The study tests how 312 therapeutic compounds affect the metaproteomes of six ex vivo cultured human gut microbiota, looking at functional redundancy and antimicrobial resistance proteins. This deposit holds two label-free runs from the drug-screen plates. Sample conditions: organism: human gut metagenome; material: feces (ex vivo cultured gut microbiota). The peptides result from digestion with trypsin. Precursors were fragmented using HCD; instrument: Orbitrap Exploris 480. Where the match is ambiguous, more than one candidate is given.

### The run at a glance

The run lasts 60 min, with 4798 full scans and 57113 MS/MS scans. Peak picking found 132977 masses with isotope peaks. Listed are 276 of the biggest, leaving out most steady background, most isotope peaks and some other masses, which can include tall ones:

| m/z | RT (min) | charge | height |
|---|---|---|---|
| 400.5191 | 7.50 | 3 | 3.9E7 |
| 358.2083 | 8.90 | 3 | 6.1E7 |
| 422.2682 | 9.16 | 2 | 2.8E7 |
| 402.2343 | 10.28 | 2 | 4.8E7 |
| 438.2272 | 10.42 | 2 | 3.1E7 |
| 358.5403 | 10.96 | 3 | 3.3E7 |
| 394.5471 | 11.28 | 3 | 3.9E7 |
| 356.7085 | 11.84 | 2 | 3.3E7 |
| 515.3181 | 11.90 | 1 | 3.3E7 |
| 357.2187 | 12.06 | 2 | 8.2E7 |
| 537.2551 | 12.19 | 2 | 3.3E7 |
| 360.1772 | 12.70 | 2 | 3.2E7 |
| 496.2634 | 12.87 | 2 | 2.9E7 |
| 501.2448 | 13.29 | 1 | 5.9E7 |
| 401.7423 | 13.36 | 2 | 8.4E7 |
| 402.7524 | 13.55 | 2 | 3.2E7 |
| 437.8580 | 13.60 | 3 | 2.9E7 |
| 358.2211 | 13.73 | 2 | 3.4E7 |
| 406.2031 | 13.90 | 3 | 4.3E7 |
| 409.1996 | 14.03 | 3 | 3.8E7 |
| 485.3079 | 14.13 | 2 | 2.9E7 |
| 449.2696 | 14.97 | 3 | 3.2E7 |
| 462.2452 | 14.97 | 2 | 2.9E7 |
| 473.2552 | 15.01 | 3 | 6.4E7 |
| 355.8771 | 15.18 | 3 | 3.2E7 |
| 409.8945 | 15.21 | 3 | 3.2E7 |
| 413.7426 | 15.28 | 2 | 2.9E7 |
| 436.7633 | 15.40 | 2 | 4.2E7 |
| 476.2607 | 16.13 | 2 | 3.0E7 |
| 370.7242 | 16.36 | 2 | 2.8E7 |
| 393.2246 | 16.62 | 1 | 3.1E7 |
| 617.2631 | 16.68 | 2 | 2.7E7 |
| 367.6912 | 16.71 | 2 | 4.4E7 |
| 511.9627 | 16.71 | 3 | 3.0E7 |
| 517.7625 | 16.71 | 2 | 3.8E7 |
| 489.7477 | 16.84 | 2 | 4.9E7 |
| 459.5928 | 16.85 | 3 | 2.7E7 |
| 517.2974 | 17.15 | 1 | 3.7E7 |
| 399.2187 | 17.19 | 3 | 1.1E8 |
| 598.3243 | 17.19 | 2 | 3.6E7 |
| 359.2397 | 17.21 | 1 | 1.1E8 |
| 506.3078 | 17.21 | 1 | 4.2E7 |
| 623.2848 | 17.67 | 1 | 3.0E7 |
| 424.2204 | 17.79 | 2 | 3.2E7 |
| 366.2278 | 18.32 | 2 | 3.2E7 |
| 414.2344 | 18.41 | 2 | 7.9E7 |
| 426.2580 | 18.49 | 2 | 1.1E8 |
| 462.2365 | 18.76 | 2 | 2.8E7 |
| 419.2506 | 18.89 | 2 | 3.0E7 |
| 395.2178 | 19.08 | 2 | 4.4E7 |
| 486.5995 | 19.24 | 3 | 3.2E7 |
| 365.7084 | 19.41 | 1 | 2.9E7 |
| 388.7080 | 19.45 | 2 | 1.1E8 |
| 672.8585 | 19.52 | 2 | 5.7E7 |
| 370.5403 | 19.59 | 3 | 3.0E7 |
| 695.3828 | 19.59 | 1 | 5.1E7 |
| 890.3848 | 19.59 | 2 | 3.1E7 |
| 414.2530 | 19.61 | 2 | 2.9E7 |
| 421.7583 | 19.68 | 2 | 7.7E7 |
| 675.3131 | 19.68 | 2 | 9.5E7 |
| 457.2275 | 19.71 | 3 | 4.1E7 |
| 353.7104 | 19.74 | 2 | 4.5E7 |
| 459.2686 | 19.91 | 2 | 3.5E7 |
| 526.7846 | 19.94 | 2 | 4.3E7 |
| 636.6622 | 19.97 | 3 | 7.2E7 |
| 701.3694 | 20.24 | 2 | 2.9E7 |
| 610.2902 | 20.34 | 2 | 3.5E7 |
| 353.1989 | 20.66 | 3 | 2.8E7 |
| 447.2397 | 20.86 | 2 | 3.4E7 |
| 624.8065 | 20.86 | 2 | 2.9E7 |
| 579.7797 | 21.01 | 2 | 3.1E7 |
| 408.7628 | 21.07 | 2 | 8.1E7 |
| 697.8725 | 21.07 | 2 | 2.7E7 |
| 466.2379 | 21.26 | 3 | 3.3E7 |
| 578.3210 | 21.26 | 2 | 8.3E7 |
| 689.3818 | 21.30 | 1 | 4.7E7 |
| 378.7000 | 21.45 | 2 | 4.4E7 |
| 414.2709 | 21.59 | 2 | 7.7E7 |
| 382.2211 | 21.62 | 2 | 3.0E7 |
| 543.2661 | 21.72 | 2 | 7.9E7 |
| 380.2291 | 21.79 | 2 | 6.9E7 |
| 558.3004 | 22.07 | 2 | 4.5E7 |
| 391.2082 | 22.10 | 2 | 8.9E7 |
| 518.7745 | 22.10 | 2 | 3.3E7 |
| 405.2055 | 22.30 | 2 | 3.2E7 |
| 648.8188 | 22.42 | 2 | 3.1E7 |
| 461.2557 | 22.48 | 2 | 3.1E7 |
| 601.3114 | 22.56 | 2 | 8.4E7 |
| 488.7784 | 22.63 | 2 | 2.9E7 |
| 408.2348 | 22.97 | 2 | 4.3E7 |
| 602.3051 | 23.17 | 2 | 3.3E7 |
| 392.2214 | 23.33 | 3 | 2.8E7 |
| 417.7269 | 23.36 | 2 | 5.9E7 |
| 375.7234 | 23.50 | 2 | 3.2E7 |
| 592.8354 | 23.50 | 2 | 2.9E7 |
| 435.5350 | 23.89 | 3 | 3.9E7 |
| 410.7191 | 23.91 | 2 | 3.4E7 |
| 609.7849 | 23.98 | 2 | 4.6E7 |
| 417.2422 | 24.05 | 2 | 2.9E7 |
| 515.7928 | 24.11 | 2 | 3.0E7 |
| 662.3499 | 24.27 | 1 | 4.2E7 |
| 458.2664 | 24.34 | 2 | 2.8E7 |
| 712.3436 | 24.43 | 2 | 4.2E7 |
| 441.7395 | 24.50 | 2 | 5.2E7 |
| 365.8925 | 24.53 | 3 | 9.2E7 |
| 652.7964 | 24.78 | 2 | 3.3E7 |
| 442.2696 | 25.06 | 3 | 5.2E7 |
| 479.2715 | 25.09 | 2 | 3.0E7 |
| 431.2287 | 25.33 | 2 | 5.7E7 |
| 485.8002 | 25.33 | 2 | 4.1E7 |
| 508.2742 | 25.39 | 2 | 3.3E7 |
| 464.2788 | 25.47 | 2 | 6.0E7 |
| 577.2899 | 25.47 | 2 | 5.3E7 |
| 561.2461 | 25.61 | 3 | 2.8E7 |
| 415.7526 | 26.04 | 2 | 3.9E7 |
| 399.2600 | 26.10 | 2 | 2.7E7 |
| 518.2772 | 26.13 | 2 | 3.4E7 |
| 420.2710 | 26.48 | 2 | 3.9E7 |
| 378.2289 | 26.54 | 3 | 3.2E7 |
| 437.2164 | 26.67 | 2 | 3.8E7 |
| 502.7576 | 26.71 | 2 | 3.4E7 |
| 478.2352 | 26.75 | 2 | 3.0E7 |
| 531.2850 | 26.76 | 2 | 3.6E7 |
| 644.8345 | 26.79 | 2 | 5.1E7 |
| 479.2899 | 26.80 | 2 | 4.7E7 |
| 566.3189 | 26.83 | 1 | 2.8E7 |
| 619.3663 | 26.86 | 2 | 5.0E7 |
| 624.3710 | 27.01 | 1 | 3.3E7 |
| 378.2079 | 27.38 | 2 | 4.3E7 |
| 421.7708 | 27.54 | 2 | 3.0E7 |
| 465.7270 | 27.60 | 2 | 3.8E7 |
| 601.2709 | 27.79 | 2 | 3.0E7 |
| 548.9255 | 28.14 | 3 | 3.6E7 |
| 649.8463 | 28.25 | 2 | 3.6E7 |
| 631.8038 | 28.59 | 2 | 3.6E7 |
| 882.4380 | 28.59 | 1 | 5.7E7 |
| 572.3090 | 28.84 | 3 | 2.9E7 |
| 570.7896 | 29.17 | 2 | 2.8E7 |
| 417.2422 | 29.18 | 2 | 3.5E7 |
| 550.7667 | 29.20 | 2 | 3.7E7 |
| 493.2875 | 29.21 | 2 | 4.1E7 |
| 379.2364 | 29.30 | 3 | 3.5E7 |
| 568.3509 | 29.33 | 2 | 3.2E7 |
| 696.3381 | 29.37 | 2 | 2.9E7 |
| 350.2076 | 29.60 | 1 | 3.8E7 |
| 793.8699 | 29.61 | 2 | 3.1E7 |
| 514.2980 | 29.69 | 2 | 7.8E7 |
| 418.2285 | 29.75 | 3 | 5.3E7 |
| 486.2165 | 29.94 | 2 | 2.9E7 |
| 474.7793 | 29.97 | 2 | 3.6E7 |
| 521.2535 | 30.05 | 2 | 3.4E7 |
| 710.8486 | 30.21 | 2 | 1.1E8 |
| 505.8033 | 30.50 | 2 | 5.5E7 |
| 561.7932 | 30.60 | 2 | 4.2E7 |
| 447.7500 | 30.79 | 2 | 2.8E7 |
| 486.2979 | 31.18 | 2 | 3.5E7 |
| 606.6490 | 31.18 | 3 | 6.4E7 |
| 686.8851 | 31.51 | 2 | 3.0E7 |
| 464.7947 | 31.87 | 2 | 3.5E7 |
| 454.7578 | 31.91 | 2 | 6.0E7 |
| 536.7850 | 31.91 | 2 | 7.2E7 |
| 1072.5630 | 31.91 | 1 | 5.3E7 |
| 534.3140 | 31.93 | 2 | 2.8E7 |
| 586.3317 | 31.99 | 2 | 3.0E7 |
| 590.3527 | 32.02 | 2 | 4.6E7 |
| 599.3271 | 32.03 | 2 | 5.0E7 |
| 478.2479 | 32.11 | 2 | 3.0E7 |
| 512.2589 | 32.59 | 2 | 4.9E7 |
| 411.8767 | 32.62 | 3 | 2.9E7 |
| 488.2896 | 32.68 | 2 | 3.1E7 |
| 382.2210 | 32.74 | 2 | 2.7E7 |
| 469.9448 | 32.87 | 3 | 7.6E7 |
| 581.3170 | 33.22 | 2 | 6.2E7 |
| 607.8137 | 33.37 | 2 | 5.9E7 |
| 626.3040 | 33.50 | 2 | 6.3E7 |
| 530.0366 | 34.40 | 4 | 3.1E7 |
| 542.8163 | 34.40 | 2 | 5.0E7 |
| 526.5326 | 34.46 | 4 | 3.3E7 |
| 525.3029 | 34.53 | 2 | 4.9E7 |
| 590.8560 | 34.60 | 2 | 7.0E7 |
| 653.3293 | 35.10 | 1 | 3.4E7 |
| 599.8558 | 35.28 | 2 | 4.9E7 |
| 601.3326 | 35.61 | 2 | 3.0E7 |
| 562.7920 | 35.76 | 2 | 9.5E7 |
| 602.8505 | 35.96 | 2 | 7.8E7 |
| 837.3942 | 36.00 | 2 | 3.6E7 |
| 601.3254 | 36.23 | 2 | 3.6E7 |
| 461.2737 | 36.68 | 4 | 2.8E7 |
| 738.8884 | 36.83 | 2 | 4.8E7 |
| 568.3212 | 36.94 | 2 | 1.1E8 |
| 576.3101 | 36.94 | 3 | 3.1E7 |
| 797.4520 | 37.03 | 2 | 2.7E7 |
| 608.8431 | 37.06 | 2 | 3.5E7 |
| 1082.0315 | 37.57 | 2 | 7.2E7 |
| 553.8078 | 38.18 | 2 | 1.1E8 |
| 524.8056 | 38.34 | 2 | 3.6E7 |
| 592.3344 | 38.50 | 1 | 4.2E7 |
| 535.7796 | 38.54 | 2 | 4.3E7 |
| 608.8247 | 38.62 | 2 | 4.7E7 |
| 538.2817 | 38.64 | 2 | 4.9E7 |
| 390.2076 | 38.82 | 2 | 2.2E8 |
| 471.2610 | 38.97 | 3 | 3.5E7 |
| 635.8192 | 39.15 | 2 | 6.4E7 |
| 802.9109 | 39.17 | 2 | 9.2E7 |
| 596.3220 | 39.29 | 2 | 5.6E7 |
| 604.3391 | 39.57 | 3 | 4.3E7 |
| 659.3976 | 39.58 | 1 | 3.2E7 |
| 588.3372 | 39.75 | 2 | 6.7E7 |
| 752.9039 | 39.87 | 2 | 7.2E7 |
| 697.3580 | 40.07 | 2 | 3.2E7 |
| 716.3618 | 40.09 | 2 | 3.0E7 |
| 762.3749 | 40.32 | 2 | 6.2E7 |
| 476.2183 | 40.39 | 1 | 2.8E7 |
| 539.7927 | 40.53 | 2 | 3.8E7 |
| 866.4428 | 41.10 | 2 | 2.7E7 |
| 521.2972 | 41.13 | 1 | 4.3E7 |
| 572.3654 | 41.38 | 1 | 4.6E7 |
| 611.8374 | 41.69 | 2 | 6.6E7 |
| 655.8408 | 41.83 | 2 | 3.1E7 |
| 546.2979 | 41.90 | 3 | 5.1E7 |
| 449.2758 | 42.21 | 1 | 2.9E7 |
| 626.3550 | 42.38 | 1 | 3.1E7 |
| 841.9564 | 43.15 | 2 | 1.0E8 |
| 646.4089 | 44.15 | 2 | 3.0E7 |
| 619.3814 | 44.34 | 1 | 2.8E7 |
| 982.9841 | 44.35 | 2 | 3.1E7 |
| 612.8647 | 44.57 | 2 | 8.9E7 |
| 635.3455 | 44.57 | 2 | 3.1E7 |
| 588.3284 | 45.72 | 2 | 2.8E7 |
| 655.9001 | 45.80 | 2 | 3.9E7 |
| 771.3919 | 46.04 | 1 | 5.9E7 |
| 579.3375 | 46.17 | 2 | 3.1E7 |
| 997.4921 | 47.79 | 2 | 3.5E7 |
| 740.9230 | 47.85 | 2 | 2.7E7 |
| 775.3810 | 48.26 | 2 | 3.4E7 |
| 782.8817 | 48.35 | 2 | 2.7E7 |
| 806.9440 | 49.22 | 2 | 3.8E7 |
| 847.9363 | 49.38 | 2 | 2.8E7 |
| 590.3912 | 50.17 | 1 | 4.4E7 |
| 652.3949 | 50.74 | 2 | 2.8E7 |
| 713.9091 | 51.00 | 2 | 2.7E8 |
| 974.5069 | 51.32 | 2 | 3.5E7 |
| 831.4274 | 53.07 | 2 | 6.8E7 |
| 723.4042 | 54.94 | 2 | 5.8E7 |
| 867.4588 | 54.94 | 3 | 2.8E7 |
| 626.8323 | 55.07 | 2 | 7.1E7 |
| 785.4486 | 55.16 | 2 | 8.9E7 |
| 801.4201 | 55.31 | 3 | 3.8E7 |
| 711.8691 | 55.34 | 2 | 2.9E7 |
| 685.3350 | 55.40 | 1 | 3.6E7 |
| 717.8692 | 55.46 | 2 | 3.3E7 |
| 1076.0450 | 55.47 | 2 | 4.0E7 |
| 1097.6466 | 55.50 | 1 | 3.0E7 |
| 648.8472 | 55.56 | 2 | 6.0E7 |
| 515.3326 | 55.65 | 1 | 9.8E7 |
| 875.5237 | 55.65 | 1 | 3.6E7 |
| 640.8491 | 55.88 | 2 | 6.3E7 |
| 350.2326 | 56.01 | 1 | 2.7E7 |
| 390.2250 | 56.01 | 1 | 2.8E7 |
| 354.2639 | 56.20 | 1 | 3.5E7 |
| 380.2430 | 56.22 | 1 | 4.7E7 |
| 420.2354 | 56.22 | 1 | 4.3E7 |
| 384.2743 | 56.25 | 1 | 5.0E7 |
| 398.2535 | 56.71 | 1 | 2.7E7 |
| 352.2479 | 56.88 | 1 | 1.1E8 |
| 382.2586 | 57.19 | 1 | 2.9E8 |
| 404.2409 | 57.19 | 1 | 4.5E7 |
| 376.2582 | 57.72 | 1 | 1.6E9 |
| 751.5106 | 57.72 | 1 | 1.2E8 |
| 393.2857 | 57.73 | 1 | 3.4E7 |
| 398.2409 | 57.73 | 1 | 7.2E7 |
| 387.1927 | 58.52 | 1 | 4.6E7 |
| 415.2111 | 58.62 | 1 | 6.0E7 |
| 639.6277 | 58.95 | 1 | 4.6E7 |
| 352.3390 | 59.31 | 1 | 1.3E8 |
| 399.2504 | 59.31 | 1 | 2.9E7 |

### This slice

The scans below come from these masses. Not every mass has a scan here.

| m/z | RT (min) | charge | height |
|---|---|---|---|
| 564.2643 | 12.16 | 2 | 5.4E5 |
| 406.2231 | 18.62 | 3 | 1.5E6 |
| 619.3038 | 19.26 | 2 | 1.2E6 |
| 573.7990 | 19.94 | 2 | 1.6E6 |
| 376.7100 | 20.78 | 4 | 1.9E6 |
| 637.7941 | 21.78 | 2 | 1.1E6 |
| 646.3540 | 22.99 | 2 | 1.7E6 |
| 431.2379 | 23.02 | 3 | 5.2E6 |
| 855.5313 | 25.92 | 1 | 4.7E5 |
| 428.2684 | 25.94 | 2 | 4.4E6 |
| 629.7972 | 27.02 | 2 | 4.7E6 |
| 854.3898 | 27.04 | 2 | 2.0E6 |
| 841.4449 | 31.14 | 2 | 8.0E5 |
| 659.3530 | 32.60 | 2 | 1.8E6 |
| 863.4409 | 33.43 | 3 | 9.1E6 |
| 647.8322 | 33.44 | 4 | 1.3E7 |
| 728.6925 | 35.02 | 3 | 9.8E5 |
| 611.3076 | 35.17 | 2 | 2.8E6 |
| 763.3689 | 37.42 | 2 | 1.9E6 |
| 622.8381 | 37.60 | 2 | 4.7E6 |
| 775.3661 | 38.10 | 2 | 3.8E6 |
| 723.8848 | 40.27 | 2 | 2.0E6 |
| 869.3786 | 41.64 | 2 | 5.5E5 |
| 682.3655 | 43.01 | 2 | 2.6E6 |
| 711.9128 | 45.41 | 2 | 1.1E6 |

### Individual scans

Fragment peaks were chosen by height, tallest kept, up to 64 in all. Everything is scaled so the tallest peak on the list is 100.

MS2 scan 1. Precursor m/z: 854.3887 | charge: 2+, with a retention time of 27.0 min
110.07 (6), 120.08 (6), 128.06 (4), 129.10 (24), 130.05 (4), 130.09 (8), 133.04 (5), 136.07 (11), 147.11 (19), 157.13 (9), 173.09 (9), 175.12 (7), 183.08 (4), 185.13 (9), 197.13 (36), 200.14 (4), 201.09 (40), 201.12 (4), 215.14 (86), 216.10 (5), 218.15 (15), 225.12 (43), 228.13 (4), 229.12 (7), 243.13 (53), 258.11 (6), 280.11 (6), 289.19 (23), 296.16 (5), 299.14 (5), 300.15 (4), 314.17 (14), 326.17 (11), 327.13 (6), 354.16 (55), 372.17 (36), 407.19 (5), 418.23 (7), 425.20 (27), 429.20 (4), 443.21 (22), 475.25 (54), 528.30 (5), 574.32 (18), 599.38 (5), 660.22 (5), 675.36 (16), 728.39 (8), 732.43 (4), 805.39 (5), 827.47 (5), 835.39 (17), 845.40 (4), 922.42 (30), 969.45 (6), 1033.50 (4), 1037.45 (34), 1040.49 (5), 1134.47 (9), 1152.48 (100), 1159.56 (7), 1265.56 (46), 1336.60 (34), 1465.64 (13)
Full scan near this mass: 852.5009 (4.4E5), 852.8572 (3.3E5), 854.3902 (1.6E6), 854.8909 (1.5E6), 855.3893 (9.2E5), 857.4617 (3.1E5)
Proposed sequence: ELEALDDSC(cam)TVGEAAK
Confidence: very high, 99%
Fragment assignments: {"129.10": "y1-H2O", "130.09": "y1-NH3", "133.04": "immonium C(cam)", "147.11": "y1", "157.13": "internal AL-CO", "173.09": "internal EA-CO", "183.08": "internal EA-H2O", "185.13": "internal AL", "200.14": "y2-H2O", "201.09": "internal EA", "201.12": "y2-NH3", "215.14": "a2", "218.15": "y2", "225.12": "b2-H2O", "229.12": "internal LD", "243.13": "b2", "258.11": "internal GEA", "289.19": "y3", "296.16": "internal LEA-H2O", "300.15": "internal ALD", "314.17": "internal LEA", "354.16": "b3-H2O", "372.17": "b3", "418.23": "y4", "425.20": "b4-H2O", "429.20": "internal EALD", "443.21": "b4", "475.25": "y5", "574.32": "y6", "675.36": "y7", "835.39": "y8", "922.42": "y9", "1037.45": "y10", "1152.48": "y11", "1265.56": "y12", "1336.60": "y13", "1465.64": "y14"}

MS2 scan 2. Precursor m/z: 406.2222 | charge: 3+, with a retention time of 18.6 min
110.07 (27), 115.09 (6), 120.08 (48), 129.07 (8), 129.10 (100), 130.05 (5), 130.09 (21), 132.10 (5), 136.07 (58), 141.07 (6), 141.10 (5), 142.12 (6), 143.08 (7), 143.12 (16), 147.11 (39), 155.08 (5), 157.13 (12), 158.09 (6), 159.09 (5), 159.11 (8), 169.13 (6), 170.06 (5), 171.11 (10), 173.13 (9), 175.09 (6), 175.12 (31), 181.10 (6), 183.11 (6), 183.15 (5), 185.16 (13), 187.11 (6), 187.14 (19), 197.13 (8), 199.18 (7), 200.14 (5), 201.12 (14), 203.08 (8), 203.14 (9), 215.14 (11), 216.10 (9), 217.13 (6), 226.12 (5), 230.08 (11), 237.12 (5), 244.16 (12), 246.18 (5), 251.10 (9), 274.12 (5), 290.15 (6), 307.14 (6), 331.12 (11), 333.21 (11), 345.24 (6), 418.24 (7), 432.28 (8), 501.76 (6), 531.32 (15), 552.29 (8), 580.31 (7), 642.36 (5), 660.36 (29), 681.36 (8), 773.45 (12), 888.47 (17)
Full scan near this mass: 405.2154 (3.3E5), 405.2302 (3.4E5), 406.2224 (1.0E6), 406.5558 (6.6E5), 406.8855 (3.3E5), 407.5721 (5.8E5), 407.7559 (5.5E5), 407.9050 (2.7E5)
Proposed sequence: ITNDIELKDR
Confidence: high, 95%
Fragment assignments: {"158.09": "y1-NH3", "175.12": "y1", "187.14": "a2", "197.13": "b2-H2O", "215.14": "b2", "290.15": "y2", "331.12": "internal TND", "418.24": "y3", "501.76": "y8 2+", "531.32": "y4", "552.29": "y9 2+", "642.36": "y5-H2O", "660.36": "y5", "773.45": "y6", "888.47": "y7"}

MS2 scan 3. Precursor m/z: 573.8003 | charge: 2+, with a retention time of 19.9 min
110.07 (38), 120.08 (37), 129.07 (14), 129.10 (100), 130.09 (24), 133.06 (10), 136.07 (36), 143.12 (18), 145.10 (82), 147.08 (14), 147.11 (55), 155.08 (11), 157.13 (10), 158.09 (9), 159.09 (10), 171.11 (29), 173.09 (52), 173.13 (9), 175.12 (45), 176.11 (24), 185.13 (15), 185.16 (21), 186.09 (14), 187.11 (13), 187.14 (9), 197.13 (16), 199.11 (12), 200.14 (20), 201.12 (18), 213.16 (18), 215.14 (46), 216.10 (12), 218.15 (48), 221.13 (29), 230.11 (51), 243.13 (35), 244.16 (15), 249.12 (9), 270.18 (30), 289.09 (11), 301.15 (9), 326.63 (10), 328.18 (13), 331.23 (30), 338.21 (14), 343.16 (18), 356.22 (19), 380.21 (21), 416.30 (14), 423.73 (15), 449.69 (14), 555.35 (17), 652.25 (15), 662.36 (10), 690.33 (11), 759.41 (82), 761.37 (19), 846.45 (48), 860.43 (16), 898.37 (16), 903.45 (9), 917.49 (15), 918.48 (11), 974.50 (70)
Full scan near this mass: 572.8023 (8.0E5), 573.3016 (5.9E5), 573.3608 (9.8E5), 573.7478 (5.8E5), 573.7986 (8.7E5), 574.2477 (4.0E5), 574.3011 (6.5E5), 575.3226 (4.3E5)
Proposed sequence: TAGASPMDIKR
Confidence: very high, 99%
Fragment assignments: {"145.10": "a2", "155.08": "b2-H2O", "158.09": "y1-NH3", "173.09": "b2", "175.12": "y1", "216.10": "internal GAS", "230.11": "b3", "301.15": "b4", "380.21": "y6 2+", "416.30": "y3", "423.73": "y7 2+", "662.36": "y5", "759.41": "y6", "846.45": "y7", "917.49": "y8", "974.50": "y9"}

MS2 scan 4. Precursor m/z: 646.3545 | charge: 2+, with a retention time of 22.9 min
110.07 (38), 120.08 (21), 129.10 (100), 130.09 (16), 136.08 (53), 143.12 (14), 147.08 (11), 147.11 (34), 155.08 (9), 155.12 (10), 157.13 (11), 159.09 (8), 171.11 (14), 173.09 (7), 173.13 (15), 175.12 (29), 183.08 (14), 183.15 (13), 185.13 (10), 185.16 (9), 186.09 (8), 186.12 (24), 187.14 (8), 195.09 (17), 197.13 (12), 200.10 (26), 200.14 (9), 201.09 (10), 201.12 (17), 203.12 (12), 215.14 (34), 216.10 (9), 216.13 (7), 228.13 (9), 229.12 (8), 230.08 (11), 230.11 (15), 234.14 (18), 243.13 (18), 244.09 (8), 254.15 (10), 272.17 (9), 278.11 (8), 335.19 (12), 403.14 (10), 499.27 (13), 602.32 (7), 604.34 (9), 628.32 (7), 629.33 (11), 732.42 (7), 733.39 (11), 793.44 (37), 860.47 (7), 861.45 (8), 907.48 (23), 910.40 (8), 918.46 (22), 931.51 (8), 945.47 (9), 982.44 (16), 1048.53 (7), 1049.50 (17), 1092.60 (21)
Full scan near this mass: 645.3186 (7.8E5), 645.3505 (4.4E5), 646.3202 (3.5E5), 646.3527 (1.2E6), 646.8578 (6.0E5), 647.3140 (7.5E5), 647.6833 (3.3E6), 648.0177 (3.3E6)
Proposed sequence: AQGKNPFTLTSK
Confidence: very high, 99%
Fragment assignments: {"120.08": "immonium F", "129.10": "y1-H2O", "130.09": "y1-NH3", "147.11": "y1", "183.08": "b2-NH3", "200.10": "b2", "216.13": "y2-H2O", "234.14": "y2", "335.19": "y3", "602.32": "y11-NH3 2+", "793.44": "y7", "907.48": "y8", "1092.60": "y10"}

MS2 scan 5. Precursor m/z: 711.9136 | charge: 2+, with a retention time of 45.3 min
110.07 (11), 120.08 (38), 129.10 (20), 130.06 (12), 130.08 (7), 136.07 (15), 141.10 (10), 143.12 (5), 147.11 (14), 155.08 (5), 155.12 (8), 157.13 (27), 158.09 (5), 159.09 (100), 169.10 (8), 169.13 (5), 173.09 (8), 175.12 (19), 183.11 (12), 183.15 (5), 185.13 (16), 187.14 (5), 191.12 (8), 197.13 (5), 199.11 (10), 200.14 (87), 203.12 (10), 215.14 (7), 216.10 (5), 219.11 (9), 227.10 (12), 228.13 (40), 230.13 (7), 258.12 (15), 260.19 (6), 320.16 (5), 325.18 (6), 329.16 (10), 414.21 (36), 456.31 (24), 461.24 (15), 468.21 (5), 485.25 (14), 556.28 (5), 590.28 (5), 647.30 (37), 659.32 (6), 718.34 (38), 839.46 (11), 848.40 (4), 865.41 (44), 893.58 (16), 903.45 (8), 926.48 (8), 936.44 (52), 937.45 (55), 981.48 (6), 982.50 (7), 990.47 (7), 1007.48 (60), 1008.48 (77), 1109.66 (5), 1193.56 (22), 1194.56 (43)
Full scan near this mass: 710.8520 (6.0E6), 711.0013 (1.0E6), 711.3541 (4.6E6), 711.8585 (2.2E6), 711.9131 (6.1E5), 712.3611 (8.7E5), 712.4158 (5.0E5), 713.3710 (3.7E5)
Proposed sequence: ALEDTPNLLPVLK
Confidence: high, 90%
Fragment assignments: {"129.10": "y1-H2O", "130.08": "y1-NH3", "147.11": "y1", "157.13": "a2", "185.13": "b2", "260.19": "y2", "456.31": "y4", "893.58": "y8", "1109.66": "y10"}

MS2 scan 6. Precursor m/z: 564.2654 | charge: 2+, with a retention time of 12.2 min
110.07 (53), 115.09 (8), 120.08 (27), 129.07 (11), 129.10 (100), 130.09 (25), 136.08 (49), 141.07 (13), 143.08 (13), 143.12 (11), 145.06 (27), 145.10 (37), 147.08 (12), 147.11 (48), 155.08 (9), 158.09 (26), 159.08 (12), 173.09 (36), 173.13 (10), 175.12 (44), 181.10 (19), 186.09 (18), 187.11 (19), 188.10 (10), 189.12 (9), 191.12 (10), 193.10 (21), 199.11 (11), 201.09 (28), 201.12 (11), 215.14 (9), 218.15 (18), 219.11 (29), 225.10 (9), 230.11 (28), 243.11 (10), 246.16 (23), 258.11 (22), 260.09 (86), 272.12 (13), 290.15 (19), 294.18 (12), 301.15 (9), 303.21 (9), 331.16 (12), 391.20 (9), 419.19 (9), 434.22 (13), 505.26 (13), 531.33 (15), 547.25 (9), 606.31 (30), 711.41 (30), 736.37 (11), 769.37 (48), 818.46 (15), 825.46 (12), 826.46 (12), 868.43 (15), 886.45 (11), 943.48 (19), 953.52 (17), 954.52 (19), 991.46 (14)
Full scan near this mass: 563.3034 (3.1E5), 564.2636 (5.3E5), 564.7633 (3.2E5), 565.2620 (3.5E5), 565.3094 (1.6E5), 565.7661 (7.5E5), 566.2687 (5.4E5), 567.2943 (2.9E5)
Proposed sequence: SGDVYTASEAK
Confidence: very high, 99%
Fragment assignments: {"129.10": "y1-H2O", "130.09": "y1-NH3", "136.08": "immonium Y", "145.06": "b2", "147.11": "y1", "201.12": "y2-NH3", "218.15": "y2", "260.09": "b3", "272.12": "internal GDV", "434.22": "y4", "505.26": "y5", "606.31": "y6", "769.37": "y7"}

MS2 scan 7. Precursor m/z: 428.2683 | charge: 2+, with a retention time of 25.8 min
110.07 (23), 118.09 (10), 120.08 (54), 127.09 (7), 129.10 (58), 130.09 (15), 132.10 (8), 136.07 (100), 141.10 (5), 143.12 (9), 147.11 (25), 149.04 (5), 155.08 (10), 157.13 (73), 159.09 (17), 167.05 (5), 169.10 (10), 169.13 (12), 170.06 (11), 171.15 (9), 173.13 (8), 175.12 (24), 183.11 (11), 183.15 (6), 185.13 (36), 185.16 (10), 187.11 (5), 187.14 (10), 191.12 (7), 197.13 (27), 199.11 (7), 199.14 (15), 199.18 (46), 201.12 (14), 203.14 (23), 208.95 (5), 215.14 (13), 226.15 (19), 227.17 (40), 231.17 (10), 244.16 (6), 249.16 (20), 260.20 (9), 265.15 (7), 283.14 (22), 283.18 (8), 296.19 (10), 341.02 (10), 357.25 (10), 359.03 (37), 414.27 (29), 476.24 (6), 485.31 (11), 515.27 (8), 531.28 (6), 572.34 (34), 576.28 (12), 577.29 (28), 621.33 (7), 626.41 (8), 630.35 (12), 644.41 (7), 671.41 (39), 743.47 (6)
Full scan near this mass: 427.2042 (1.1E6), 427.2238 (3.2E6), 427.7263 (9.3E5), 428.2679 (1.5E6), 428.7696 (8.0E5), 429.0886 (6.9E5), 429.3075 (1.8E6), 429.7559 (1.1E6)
Proposed sequence: ALVSAGPKL
Confidence: very high, 99%
Fragment assignments: {"132.10": "y1", "157.13": "a2", "185.13": "b2", "260.20": "y2", "283.18": "internal GPK", "357.25": "y3", "414.27": "y4", "485.31": "y5", "572.34": "y6", "671.41": "y7"}

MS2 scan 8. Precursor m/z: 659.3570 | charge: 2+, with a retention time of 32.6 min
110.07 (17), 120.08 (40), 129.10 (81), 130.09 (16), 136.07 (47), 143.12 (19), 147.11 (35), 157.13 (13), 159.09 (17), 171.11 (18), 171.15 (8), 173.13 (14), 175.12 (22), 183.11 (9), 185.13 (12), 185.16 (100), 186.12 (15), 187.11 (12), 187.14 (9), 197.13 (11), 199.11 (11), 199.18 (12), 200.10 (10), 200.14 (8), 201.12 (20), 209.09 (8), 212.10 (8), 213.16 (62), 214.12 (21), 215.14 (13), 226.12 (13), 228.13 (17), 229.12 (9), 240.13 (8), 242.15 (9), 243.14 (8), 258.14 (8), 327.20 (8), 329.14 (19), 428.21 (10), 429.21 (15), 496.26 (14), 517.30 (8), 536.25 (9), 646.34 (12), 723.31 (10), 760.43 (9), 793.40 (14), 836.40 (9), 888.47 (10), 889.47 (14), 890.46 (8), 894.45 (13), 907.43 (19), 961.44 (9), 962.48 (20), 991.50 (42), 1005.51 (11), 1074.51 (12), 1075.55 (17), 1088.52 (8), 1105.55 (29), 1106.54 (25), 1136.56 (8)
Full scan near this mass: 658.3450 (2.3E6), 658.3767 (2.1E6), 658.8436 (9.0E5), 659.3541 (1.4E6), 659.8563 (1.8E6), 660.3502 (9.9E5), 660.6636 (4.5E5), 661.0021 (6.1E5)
Proposed sequence: VINPTFEQLEK
Confidence: very high, 99%
Fragment assignments: {"120.08": "immonium F", "129.10": "y1-H2O", "130.09": "y1-NH3", "147.11": "y1", "185.16": "a2", "213.16": "b2", "258.14": "y2-H2O", "327.20": "b3", "496.26": "y8 2+", "517.30": "y4", "646.34": "y5", "793.40": "y6", "894.45": "y7", "991.50": "y8", "1088.52": "y9-NH3", "1105.55": "y9"}

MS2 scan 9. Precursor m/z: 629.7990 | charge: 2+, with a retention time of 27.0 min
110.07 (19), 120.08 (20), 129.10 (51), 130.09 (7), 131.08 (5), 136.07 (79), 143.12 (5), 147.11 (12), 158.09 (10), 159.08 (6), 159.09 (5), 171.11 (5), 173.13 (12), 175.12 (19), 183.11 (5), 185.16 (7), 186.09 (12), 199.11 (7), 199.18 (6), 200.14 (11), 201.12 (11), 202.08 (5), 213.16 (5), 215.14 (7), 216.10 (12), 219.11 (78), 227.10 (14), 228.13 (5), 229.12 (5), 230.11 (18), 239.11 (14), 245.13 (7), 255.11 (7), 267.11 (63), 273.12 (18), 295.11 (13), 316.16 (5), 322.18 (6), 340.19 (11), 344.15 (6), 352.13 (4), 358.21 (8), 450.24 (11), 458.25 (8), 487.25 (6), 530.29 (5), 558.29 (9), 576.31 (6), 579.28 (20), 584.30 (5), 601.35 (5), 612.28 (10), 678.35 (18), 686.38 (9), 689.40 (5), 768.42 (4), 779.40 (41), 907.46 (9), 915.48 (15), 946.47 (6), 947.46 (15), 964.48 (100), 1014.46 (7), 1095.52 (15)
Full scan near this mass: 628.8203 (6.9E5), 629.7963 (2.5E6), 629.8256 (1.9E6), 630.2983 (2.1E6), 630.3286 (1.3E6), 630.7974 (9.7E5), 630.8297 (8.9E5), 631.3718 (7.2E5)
Proposed sequence: YMGQTVEQFR
Confidence: very high, 99%
Fragment assignments: {"120.08": "immonium F", "136.07": "immonium Y", "158.09": "y1-NH3", "173.13": "internal TV-CO", "175.12": "y1", "183.11": "internal TV-H2O", "186.09": "internal GQ", "201.12": "internal TV", "229.12": "internal VE", "230.11": "internal QT", "267.11": "a2", "295.11": "b2", "322.18": "y2", "352.13": "b3", "450.24": "y3", "579.28": "y4", "678.35": "y5", "779.40": "y6", "907.46": "y7", "946.47": "y8-H2O", "947.46": "y8-NH3", "964.48": "y8", "1095.52": "y9"}

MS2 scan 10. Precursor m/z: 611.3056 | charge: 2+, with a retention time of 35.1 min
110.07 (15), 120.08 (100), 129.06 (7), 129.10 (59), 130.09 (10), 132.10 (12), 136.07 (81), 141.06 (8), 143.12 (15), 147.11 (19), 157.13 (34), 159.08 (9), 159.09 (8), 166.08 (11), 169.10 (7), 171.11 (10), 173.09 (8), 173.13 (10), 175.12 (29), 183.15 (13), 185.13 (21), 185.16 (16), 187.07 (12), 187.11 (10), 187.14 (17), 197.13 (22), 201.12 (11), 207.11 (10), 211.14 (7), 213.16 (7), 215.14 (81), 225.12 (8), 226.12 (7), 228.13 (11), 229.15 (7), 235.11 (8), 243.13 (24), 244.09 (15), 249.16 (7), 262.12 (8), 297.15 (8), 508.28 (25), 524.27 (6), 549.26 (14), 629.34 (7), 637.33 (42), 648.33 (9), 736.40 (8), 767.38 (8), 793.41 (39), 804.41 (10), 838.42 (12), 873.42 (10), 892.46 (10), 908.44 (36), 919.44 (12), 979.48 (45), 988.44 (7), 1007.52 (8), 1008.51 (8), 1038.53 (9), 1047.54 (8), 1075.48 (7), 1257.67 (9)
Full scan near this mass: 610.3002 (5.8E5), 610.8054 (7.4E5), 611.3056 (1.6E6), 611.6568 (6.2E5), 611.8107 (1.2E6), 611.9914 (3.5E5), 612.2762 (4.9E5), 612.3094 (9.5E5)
Proposed sequence: ELADGVEGYLR
Confidence: very high, 99%
Fragment assignments: {"136.07": "immonium Y", "175.12": "y1", "215.14": "a2", "225.12": "b2-H2O", "243.13": "b2", "244.09": "internal ADG", "508.28": "y4", "637.33": "y5", "736.40": "y6", "793.41": "y7", "908.44": "y8", "979.48": "y9"}

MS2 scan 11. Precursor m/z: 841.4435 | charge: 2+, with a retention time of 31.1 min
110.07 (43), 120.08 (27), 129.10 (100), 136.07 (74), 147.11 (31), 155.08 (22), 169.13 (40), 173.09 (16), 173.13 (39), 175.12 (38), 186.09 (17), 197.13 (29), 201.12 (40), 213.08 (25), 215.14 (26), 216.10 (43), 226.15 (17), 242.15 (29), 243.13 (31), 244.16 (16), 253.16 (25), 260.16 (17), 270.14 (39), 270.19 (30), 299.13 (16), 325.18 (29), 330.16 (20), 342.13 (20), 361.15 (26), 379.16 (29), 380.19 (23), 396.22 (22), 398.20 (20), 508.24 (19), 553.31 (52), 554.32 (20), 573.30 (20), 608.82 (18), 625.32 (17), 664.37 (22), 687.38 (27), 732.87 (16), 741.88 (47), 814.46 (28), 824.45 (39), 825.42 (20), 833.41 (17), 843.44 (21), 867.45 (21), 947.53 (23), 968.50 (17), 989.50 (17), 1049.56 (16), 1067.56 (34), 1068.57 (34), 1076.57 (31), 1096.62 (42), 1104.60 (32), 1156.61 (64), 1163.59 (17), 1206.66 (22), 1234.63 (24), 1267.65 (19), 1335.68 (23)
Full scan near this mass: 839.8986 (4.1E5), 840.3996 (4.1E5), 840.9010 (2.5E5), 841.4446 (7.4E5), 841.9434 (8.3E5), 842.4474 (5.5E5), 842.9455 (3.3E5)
Proposed sequence: LRPGEPPTVESATSQI
Confidence: moderate, 70%
Competing matches: LRPGEPPTVESATSQL, very low, 30%
I/L variants: identical fragment masses.
Fragment assignments, assuming the first: {"242.15": "y2-H2O", "243.13": "y2-NH3", "253.16": "b2-NH3", "260.16": "y2", "270.19": "b2", "330.16": "y3-NH3", "553.31": "b5", "573.30": "b11-H2O 2+", "608.82": "b12-H2O 2+", "947.53": "b9", "1076.57": "b10", "1163.59": "b11", "1234.63": "b12", "1335.68": "b13"}

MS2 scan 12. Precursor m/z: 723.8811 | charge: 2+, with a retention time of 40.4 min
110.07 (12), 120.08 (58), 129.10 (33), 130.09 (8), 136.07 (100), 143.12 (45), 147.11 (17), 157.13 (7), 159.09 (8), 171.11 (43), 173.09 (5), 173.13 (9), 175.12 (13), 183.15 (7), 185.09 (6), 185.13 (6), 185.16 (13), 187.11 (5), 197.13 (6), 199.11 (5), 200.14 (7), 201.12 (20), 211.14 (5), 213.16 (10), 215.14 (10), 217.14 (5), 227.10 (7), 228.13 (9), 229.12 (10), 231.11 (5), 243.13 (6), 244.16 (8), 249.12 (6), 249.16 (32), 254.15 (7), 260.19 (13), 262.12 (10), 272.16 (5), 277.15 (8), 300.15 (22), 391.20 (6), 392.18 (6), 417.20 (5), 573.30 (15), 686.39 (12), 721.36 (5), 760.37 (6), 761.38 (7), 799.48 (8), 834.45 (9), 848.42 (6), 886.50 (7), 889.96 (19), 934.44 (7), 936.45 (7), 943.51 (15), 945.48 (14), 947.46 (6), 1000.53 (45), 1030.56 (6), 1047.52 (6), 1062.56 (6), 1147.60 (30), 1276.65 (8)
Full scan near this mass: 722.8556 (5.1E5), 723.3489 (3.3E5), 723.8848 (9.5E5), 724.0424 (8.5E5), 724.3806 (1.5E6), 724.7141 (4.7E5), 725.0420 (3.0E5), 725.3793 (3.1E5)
Proposed sequence: GLEFGGSLIRPEAT
Confidence: very high, 99%
Fragment assignments: {"120.08": "immonium F", "143.12": "a2", "171.11": "b2", "173.09": "y2-H2O", "262.12": "internal FGG", "300.15": "b3", "417.20": "y4", "573.30": "y5", "761.38": "b8", "886.50": "y8", "943.51": "y9", "1000.53": "y10", "1030.56": "b10", "1147.60": "y11", "1276.65": "y12"}

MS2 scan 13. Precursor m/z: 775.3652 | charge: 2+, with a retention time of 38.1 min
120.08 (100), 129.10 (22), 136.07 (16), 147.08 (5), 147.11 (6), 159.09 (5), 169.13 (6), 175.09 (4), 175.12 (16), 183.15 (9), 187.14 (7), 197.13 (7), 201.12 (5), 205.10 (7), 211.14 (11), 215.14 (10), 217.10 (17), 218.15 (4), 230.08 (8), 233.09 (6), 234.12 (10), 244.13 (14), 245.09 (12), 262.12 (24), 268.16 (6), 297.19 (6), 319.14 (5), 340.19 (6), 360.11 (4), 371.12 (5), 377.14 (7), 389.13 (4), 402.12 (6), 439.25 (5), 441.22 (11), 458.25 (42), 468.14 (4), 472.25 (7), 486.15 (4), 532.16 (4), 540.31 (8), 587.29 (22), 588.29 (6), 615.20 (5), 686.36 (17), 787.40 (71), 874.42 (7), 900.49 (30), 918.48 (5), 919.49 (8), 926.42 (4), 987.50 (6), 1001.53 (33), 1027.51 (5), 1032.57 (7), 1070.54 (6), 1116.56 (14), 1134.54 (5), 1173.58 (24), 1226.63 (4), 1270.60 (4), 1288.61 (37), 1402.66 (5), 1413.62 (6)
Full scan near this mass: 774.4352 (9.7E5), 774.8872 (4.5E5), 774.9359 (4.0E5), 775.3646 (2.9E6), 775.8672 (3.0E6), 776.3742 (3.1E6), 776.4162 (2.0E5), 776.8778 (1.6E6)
Proposed sequence: FNDGDTITVEPWR
Confidence: very high, 99%
Fragment assignments: {"120.08": "immonium F", "159.09": "immonium W", "175.12": "y1", "187.14": "internal TI-CO", "197.13": "internal TI-H2O", "201.12": "internal TV", "215.14": "internal TI", "230.08": "internal ND", "234.12": "a2", "245.09": "b2-NH3", "262.12": "b2", "360.11": "b3-NH3", "377.14": "b3", "402.12": "internal NDGD", "441.22": "y3-NH3", "458.25": "y3", "532.16": "b5-NH3", "587.29": "y4", "686.36": "y5", "787.40": "y6", "900.49": "y7", "1001.53": "y8", "1116.56": "y9", "1173.58": "y10", "1270.60": "y11-H2O", "1288.61": "y11", "1402.66": "y12"}

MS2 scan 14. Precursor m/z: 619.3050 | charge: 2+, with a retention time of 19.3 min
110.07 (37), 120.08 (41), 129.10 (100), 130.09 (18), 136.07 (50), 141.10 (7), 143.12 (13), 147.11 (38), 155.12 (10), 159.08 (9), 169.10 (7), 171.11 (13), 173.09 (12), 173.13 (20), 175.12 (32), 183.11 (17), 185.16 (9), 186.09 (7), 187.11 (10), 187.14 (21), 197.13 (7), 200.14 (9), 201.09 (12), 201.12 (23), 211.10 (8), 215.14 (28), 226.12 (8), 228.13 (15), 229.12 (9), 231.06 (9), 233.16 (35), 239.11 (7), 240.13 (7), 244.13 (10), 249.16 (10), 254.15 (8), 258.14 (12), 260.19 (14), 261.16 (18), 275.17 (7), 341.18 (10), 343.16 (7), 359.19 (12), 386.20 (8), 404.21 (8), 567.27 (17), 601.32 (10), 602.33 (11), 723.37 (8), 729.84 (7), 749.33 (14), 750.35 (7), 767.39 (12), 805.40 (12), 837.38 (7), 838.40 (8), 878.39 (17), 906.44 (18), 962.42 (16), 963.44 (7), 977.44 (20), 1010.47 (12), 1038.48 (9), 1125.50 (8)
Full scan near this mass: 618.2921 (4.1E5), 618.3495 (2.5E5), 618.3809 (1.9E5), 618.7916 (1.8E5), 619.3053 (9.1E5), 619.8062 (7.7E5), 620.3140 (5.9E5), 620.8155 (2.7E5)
Proposed sequence: LNDQSIYEQK
Confidence: very high, 99%
Fragment assignments: {"129.10": "y1-H2O", "130.09": "y1-NH3", "136.07": "immonium Y", "147.11": "y1", "200.14": "a2", "211.10": "b2-NH3", "228.13": "b2", "258.14": "y2-NH3", "275.17": "y2", "343.16": "b3", "386.20": "y3-H2O", "404.21": "y3", "567.27": "y4", "750.35": "y6-NH3", "767.39": "y6", "963.44": "b8", "1010.47": "y8"}

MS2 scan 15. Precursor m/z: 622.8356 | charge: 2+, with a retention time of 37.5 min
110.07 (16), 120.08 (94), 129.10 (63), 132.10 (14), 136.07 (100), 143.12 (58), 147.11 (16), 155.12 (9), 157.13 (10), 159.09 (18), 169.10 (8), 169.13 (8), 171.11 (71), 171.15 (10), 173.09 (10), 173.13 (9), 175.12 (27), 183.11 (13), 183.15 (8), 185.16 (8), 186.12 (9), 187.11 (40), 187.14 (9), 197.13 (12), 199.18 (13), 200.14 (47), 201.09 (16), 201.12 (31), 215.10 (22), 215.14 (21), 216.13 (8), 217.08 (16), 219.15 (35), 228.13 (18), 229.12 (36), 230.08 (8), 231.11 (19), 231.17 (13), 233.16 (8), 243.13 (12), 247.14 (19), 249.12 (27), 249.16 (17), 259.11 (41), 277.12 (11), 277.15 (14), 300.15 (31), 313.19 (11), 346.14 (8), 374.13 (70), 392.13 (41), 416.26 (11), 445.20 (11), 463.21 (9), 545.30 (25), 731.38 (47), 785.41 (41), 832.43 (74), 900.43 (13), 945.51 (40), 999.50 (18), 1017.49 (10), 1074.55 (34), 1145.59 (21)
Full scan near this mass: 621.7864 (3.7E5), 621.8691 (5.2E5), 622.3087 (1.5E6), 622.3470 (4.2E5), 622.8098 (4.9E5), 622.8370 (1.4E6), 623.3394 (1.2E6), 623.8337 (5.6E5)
Proposed sequence: VAELTWEQIR
Confidence: very high, 99%
Fragment assignments: {"143.12": "a2", "159.09": "immonium W", "171.11": "b2", "175.12": "y1", "300.15": "b3", "416.26": "y3", "545.30": "y4", "731.38": "y5", "832.43": "y6", "945.51": "y7", "1074.55": "y8", "1145.59": "y9"}

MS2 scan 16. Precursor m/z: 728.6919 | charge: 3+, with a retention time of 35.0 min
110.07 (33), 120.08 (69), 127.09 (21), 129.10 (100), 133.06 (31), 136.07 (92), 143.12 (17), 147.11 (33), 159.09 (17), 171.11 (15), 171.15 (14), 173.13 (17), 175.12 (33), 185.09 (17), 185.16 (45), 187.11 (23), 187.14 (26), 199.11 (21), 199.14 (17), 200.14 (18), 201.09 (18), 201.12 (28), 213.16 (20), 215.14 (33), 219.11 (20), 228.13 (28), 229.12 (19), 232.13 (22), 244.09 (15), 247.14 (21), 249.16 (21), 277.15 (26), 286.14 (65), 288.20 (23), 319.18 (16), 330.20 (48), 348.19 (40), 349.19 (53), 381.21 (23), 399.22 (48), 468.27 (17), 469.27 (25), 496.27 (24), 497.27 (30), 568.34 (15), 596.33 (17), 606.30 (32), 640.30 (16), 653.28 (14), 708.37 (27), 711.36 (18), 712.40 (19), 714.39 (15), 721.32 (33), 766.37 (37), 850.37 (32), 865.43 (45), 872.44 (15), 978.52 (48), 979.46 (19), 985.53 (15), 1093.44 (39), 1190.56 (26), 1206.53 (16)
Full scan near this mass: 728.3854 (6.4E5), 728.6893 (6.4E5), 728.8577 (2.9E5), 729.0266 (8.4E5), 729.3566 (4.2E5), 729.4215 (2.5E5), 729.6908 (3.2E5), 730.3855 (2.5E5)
Proposed sequence: LVDVSHDVIINEEDC(cam)GTLR
Confidence: very high, 99%
Fragment assignments: {"110.07": "immonium H", "175.12": "y1", "185.16": "a2", "213.16": "b2", "288.20": "y2", "606.30": "y5", "721.32": "y6", "766.37": "b7", "850.37": "y7", "865.43": "b8", "978.52": "b9", "1093.44": "y9", "1206.53": "y10"}

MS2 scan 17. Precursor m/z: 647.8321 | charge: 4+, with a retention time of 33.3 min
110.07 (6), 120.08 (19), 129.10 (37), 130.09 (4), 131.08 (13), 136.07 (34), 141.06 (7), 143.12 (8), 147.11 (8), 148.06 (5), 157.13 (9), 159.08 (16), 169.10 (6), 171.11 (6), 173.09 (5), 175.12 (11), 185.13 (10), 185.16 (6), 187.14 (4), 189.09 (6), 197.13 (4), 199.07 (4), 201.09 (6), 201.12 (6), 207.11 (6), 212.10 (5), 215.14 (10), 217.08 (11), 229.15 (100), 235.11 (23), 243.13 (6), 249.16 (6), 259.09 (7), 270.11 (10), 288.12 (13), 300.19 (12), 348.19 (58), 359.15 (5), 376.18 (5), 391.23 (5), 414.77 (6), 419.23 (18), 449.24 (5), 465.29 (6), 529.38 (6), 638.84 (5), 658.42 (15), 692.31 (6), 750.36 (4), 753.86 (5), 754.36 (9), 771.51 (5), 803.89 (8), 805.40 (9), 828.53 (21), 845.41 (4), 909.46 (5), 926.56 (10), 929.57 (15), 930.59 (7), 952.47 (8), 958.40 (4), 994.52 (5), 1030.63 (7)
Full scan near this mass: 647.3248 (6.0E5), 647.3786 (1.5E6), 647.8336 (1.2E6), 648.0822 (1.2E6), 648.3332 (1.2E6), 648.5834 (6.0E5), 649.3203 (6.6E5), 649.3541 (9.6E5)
Proposed sequence: ASEALEGLKGDNEDETTGIEIIKR
Confidence: very high, 99%
Fragment assignments: {"131.08": "a2", "141.06": "b2-H2O", "159.08": "b2", "175.12": "y1", "270.11": "b3-H2O", "288.12": "b3", "359.15": "b4", "414.77": "y7 2+", "465.29": "y8 2+", "529.38": "y4", "658.42": "y5", "771.51": "y6", "805.40": "b23 3+", "828.53": "y7", "845.41": "y15 2+", "909.46": "y16 2+", "929.57": "y8", "994.52": "y18 2+", "1030.63": "y9"}

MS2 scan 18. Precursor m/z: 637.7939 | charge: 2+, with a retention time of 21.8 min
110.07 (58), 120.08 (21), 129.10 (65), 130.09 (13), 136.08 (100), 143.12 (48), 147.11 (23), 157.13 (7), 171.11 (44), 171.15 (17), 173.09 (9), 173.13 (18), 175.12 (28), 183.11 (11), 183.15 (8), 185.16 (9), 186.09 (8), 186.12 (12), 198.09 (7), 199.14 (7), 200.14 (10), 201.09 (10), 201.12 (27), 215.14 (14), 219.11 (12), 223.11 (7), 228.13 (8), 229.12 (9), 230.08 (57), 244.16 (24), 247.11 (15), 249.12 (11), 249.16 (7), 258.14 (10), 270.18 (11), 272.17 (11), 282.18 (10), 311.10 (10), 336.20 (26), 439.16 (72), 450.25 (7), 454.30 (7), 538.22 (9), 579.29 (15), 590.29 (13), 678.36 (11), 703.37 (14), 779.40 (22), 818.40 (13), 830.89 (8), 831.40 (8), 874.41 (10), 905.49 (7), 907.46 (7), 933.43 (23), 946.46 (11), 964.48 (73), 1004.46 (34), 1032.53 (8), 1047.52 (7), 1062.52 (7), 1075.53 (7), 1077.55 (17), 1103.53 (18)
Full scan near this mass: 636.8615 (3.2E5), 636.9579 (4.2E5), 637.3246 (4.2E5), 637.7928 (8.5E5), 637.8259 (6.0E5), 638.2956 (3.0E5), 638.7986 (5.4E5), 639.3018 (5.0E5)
Against scan 9, the neutral mass is about 15.99 Da heavier. Shared peaks include that scan's y1, y3, y4, y5, y6, y7 and y8. Moved by the same mass: that scan's b2 to 311.10.
Proposed sequence: YM(ox)GQTVEQFR
Confidence: very high, 99%
Fragment assignments: {"120.08": "immonium F", "136.08": "immonium Y", "175.12": "y1", "247.11": "b2-CH4SO", "311.10": "b2", "450.25": "y3", "579.29": "y4", "678.36": "y5", "779.40": "y6", "907.46": "y7", "946.46": "y8-H2O", "964.48": "y8", "1047.52": "y9-CH4SO"}

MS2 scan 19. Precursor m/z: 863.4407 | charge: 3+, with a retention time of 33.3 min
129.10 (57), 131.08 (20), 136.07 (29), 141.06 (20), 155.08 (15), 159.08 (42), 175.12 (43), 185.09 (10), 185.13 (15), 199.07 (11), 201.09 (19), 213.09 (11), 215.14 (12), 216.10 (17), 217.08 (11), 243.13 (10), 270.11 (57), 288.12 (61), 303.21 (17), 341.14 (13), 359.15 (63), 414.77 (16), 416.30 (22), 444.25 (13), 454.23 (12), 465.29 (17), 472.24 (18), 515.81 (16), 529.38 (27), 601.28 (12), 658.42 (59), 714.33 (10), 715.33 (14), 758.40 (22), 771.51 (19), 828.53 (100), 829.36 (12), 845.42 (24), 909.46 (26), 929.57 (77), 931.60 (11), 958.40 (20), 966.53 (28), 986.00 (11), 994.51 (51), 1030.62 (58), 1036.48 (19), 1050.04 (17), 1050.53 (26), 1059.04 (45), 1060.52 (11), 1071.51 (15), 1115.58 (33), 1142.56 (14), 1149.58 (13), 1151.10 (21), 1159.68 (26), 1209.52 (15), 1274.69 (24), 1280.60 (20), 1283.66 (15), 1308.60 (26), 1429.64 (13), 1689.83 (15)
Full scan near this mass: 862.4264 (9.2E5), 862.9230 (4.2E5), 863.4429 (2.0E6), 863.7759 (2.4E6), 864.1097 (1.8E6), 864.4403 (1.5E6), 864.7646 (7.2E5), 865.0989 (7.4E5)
Same neutral mass as scan 17, at another charge and at about the same time. Recurring here: that scan's y7, y7 2+, y8, y8 2+, y9, y15 2+, y16 2+ and y18 2+.
Proposed sequence: ASEALEGLKGDNEDETTGIEIIKR
Confidence: very high, 99%
Fragment assignments: {"131.08": "a2", "141.06": "b2-H2O", "159.08": "b2", "175.12": "y1", "185.13": "internal AL", "199.07": "internal SE-H2O", "201.09": "internal EA", "215.14": "internal LE-CO", "217.08": "internal SE", "243.13": "internal LE", "270.11": "b3-H2O", "288.12": "b3", "303.21": "y2", "341.14": "b4-H2O", "359.15": "b4", "414.77": "y7 2+", "416.30": "y3", "444.25": "a5", "454.23": "b5-H2O", "465.29": "y8 2+", "472.24": "b5", "515.81": "y9 2+", "529.38": "y4", "601.28": "b6", "658.42": "y5", "715.33": "b14 2+", "771.51": "y6", "828.53": "y7", "845.42": "y15 2+", "909.46": "y16 2+", "929.57": "y8", "986.00": "y18-NH3 2+", "994.51": "y18 2+", "1030.62": "y9", "1050.04": "y19-H2O 2+", "1050.53": "y19-NH3 2+", "1059.04": "y19 2+", "1115.58": "y20 2+", "1151.10": "y21 2+", "1274.69": "y11", "1429.64": "b14", "1689.83": "y15"}

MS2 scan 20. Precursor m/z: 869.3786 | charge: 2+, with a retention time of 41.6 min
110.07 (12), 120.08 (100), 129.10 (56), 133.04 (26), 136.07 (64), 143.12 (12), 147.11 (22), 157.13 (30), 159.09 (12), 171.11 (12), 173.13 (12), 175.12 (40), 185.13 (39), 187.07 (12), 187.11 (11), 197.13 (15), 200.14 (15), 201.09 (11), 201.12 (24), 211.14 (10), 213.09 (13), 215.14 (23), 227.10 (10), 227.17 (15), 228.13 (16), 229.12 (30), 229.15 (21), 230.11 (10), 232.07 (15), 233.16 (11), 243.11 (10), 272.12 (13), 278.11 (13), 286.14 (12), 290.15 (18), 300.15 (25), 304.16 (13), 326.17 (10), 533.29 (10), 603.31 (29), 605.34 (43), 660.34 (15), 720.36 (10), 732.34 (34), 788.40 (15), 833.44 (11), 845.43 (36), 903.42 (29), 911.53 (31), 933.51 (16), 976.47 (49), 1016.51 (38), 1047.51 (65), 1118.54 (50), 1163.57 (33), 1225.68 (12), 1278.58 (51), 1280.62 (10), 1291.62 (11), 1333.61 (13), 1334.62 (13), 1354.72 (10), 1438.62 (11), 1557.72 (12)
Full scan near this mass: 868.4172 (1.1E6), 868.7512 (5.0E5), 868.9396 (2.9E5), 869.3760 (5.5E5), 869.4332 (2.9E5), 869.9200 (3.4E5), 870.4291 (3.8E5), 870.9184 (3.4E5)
Proposed sequence: LDAC(cam)C(cam)AAMIEGLEER
Confidence: very high, 99%
Fragment assignments: {"133.04": "immonium C(cam)", "175.12": "y1", "201.12": "a2", "229.12": "b2", "300.15": "b3", "304.16": "y2", "603.31": "y5", "732.34": "y6", "845.43": "y7", "976.47": "y8", "1047.51": "y9", "1118.54": "y10", "1278.58": "y11", "1438.62": "y12"}

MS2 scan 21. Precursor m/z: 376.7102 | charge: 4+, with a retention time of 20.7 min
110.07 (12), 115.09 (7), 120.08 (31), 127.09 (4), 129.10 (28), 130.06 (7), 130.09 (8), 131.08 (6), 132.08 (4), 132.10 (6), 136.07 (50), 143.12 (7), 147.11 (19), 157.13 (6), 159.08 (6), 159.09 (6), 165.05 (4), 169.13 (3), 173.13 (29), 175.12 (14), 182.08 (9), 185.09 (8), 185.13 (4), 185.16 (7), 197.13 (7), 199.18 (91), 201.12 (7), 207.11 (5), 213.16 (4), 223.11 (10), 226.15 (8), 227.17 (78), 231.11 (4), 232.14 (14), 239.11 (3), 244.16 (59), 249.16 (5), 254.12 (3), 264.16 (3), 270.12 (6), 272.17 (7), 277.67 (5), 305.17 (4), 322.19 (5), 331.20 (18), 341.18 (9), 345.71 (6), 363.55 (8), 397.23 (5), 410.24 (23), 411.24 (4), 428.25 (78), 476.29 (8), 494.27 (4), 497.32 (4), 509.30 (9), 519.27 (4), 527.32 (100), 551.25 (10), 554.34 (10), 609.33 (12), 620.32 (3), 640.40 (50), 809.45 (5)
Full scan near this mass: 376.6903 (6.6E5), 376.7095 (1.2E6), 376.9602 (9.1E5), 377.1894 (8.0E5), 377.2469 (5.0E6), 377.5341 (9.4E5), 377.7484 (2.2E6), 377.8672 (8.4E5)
Proposed sequence: QWTHGGVALGPKPR
Confidence: low, 55%
Fragment assignments: {"110.07": "immonium H", "159.09": "immonium W", "175.12": "y1", "249.16": "y4 2+", "272.17": "y2", "277.67": "y5 2+", "363.55": "y11 3+", "397.23": "y12 3+", "476.29": "y10 2+", "497.32": "y4", "554.34": "y5"}

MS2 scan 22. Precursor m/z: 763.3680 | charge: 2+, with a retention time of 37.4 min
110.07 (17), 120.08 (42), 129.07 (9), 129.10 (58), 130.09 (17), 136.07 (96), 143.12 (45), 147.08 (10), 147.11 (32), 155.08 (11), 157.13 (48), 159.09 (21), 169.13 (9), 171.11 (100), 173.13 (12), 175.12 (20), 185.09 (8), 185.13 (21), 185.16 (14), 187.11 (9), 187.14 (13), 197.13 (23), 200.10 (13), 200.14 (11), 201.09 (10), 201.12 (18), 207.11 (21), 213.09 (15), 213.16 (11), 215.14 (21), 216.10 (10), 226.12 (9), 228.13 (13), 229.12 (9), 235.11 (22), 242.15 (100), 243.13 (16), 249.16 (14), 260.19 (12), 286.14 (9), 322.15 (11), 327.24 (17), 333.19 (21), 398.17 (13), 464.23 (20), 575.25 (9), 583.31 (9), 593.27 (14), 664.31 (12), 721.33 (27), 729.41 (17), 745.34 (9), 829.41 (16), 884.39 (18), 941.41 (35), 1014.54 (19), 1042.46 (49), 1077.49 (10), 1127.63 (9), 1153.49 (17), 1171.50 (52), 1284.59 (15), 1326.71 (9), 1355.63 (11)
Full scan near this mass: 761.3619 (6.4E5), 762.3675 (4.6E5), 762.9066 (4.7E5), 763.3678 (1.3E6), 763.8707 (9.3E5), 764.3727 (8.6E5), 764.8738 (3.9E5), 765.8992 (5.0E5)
Proposed sequence: VAAIETGYGAEMWK
Confidence: very high, 99%
Fragment assignments: {"129.07": "internal GA", "129.10": "y1-H2O", "130.09": "y1-NH3", "136.07": "immonium Y", "143.12": "a2", "147.11": "y1", "157.13": "internal AI-CO", "159.09": "immonium W", "171.11": "b2", "185.13": "internal AI", "201.09": "internal AE", "242.15": "b3", "333.19": "y2", "464.23": "y3", "593.27": "y4", "664.31": "y5", "721.33": "y6", "884.39": "y7", "941.41": "y8", "1042.46": "y9", "1153.49": "y10-H2O", "1171.50": "y10", "1284.59": "y11", "1355.63": "y12"}

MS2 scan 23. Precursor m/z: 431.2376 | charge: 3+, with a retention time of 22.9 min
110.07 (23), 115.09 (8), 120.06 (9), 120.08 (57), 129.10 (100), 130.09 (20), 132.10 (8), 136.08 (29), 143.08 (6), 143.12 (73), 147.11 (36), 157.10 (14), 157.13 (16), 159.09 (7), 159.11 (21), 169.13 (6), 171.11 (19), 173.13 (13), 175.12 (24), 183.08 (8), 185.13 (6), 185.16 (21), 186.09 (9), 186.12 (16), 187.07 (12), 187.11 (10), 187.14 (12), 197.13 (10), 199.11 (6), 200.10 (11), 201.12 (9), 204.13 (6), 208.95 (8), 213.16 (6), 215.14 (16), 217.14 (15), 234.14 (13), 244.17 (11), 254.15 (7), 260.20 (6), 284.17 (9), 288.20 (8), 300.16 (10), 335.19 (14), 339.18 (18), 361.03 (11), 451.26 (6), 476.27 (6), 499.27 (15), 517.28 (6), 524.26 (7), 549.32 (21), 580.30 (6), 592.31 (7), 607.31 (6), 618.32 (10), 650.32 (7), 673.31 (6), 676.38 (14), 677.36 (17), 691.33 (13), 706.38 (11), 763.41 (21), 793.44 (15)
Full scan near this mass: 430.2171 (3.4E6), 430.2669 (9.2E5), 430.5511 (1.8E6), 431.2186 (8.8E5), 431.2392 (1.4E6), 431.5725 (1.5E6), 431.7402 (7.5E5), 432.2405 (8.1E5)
Same neutral mass as scan 4, in a different charge state and at about the same time. The peaks in common include that scan's b2, y1, y2, y3 and y7.
Proposed sequence: AQGKNPFTLTSK
Confidence: very high, 99%
Fragment assignments: {"120.08": "immonium F", "129.10": "y1-H2O", "130.09": "y1-NH3", "147.11": "y1", "159.09": "y3-H2O 2+", "183.08": "b2-NH3", "200.10": "b2", "234.14": "y2", "335.19": "y3", "549.32": "y5", "793.44": "y7"}

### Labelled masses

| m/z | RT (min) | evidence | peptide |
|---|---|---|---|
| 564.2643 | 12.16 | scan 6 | SGDVYTASEAK |
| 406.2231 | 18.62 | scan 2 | ITNDIELKDR |
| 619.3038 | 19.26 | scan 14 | LNDQSIYEQK |
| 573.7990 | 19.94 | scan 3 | TAGASPMDIKR |
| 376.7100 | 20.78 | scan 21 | QWTHGGVALGPKPR (uncertain) |
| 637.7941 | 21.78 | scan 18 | YM(ox)GQTVEQFR |
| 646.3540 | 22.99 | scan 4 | AQGKNPFTLTSK |
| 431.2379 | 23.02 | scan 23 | AQGKNPFTLTSK |
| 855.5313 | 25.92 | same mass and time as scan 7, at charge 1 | ALVSAGPKL |
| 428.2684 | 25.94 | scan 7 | ALVSAGPKL |
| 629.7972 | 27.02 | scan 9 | YMGQTVEQFR |
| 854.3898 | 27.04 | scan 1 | ELEALDDSC(cam)TVGEAAK |
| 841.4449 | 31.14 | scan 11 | LRPGEPPTVESATSQI (I or L uncertain) |
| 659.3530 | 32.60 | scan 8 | VINPTFEQLEK |
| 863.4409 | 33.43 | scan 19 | ASEALEGLKGDNEDETTGIEIIKR |
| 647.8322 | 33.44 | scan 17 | ASEALEGLKGDNEDETTGIEIIKR |
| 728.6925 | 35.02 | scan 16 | LVDVSHDVIINEEDC(cam)GTLR |
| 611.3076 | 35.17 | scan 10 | ELADGVEGYLR |
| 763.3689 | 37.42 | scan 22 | VAAIETGYGAEMWK |
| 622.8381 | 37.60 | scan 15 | VAELTWEQIR |
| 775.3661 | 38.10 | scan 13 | FNDGDTITVEPWR |
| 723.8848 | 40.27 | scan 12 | GLEFGGSLIRPEAT |
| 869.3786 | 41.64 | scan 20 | LDAC(cam)C(cam)AAMIEGLEER |
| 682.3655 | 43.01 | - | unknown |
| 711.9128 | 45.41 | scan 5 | ALEDTPNLLPVLK |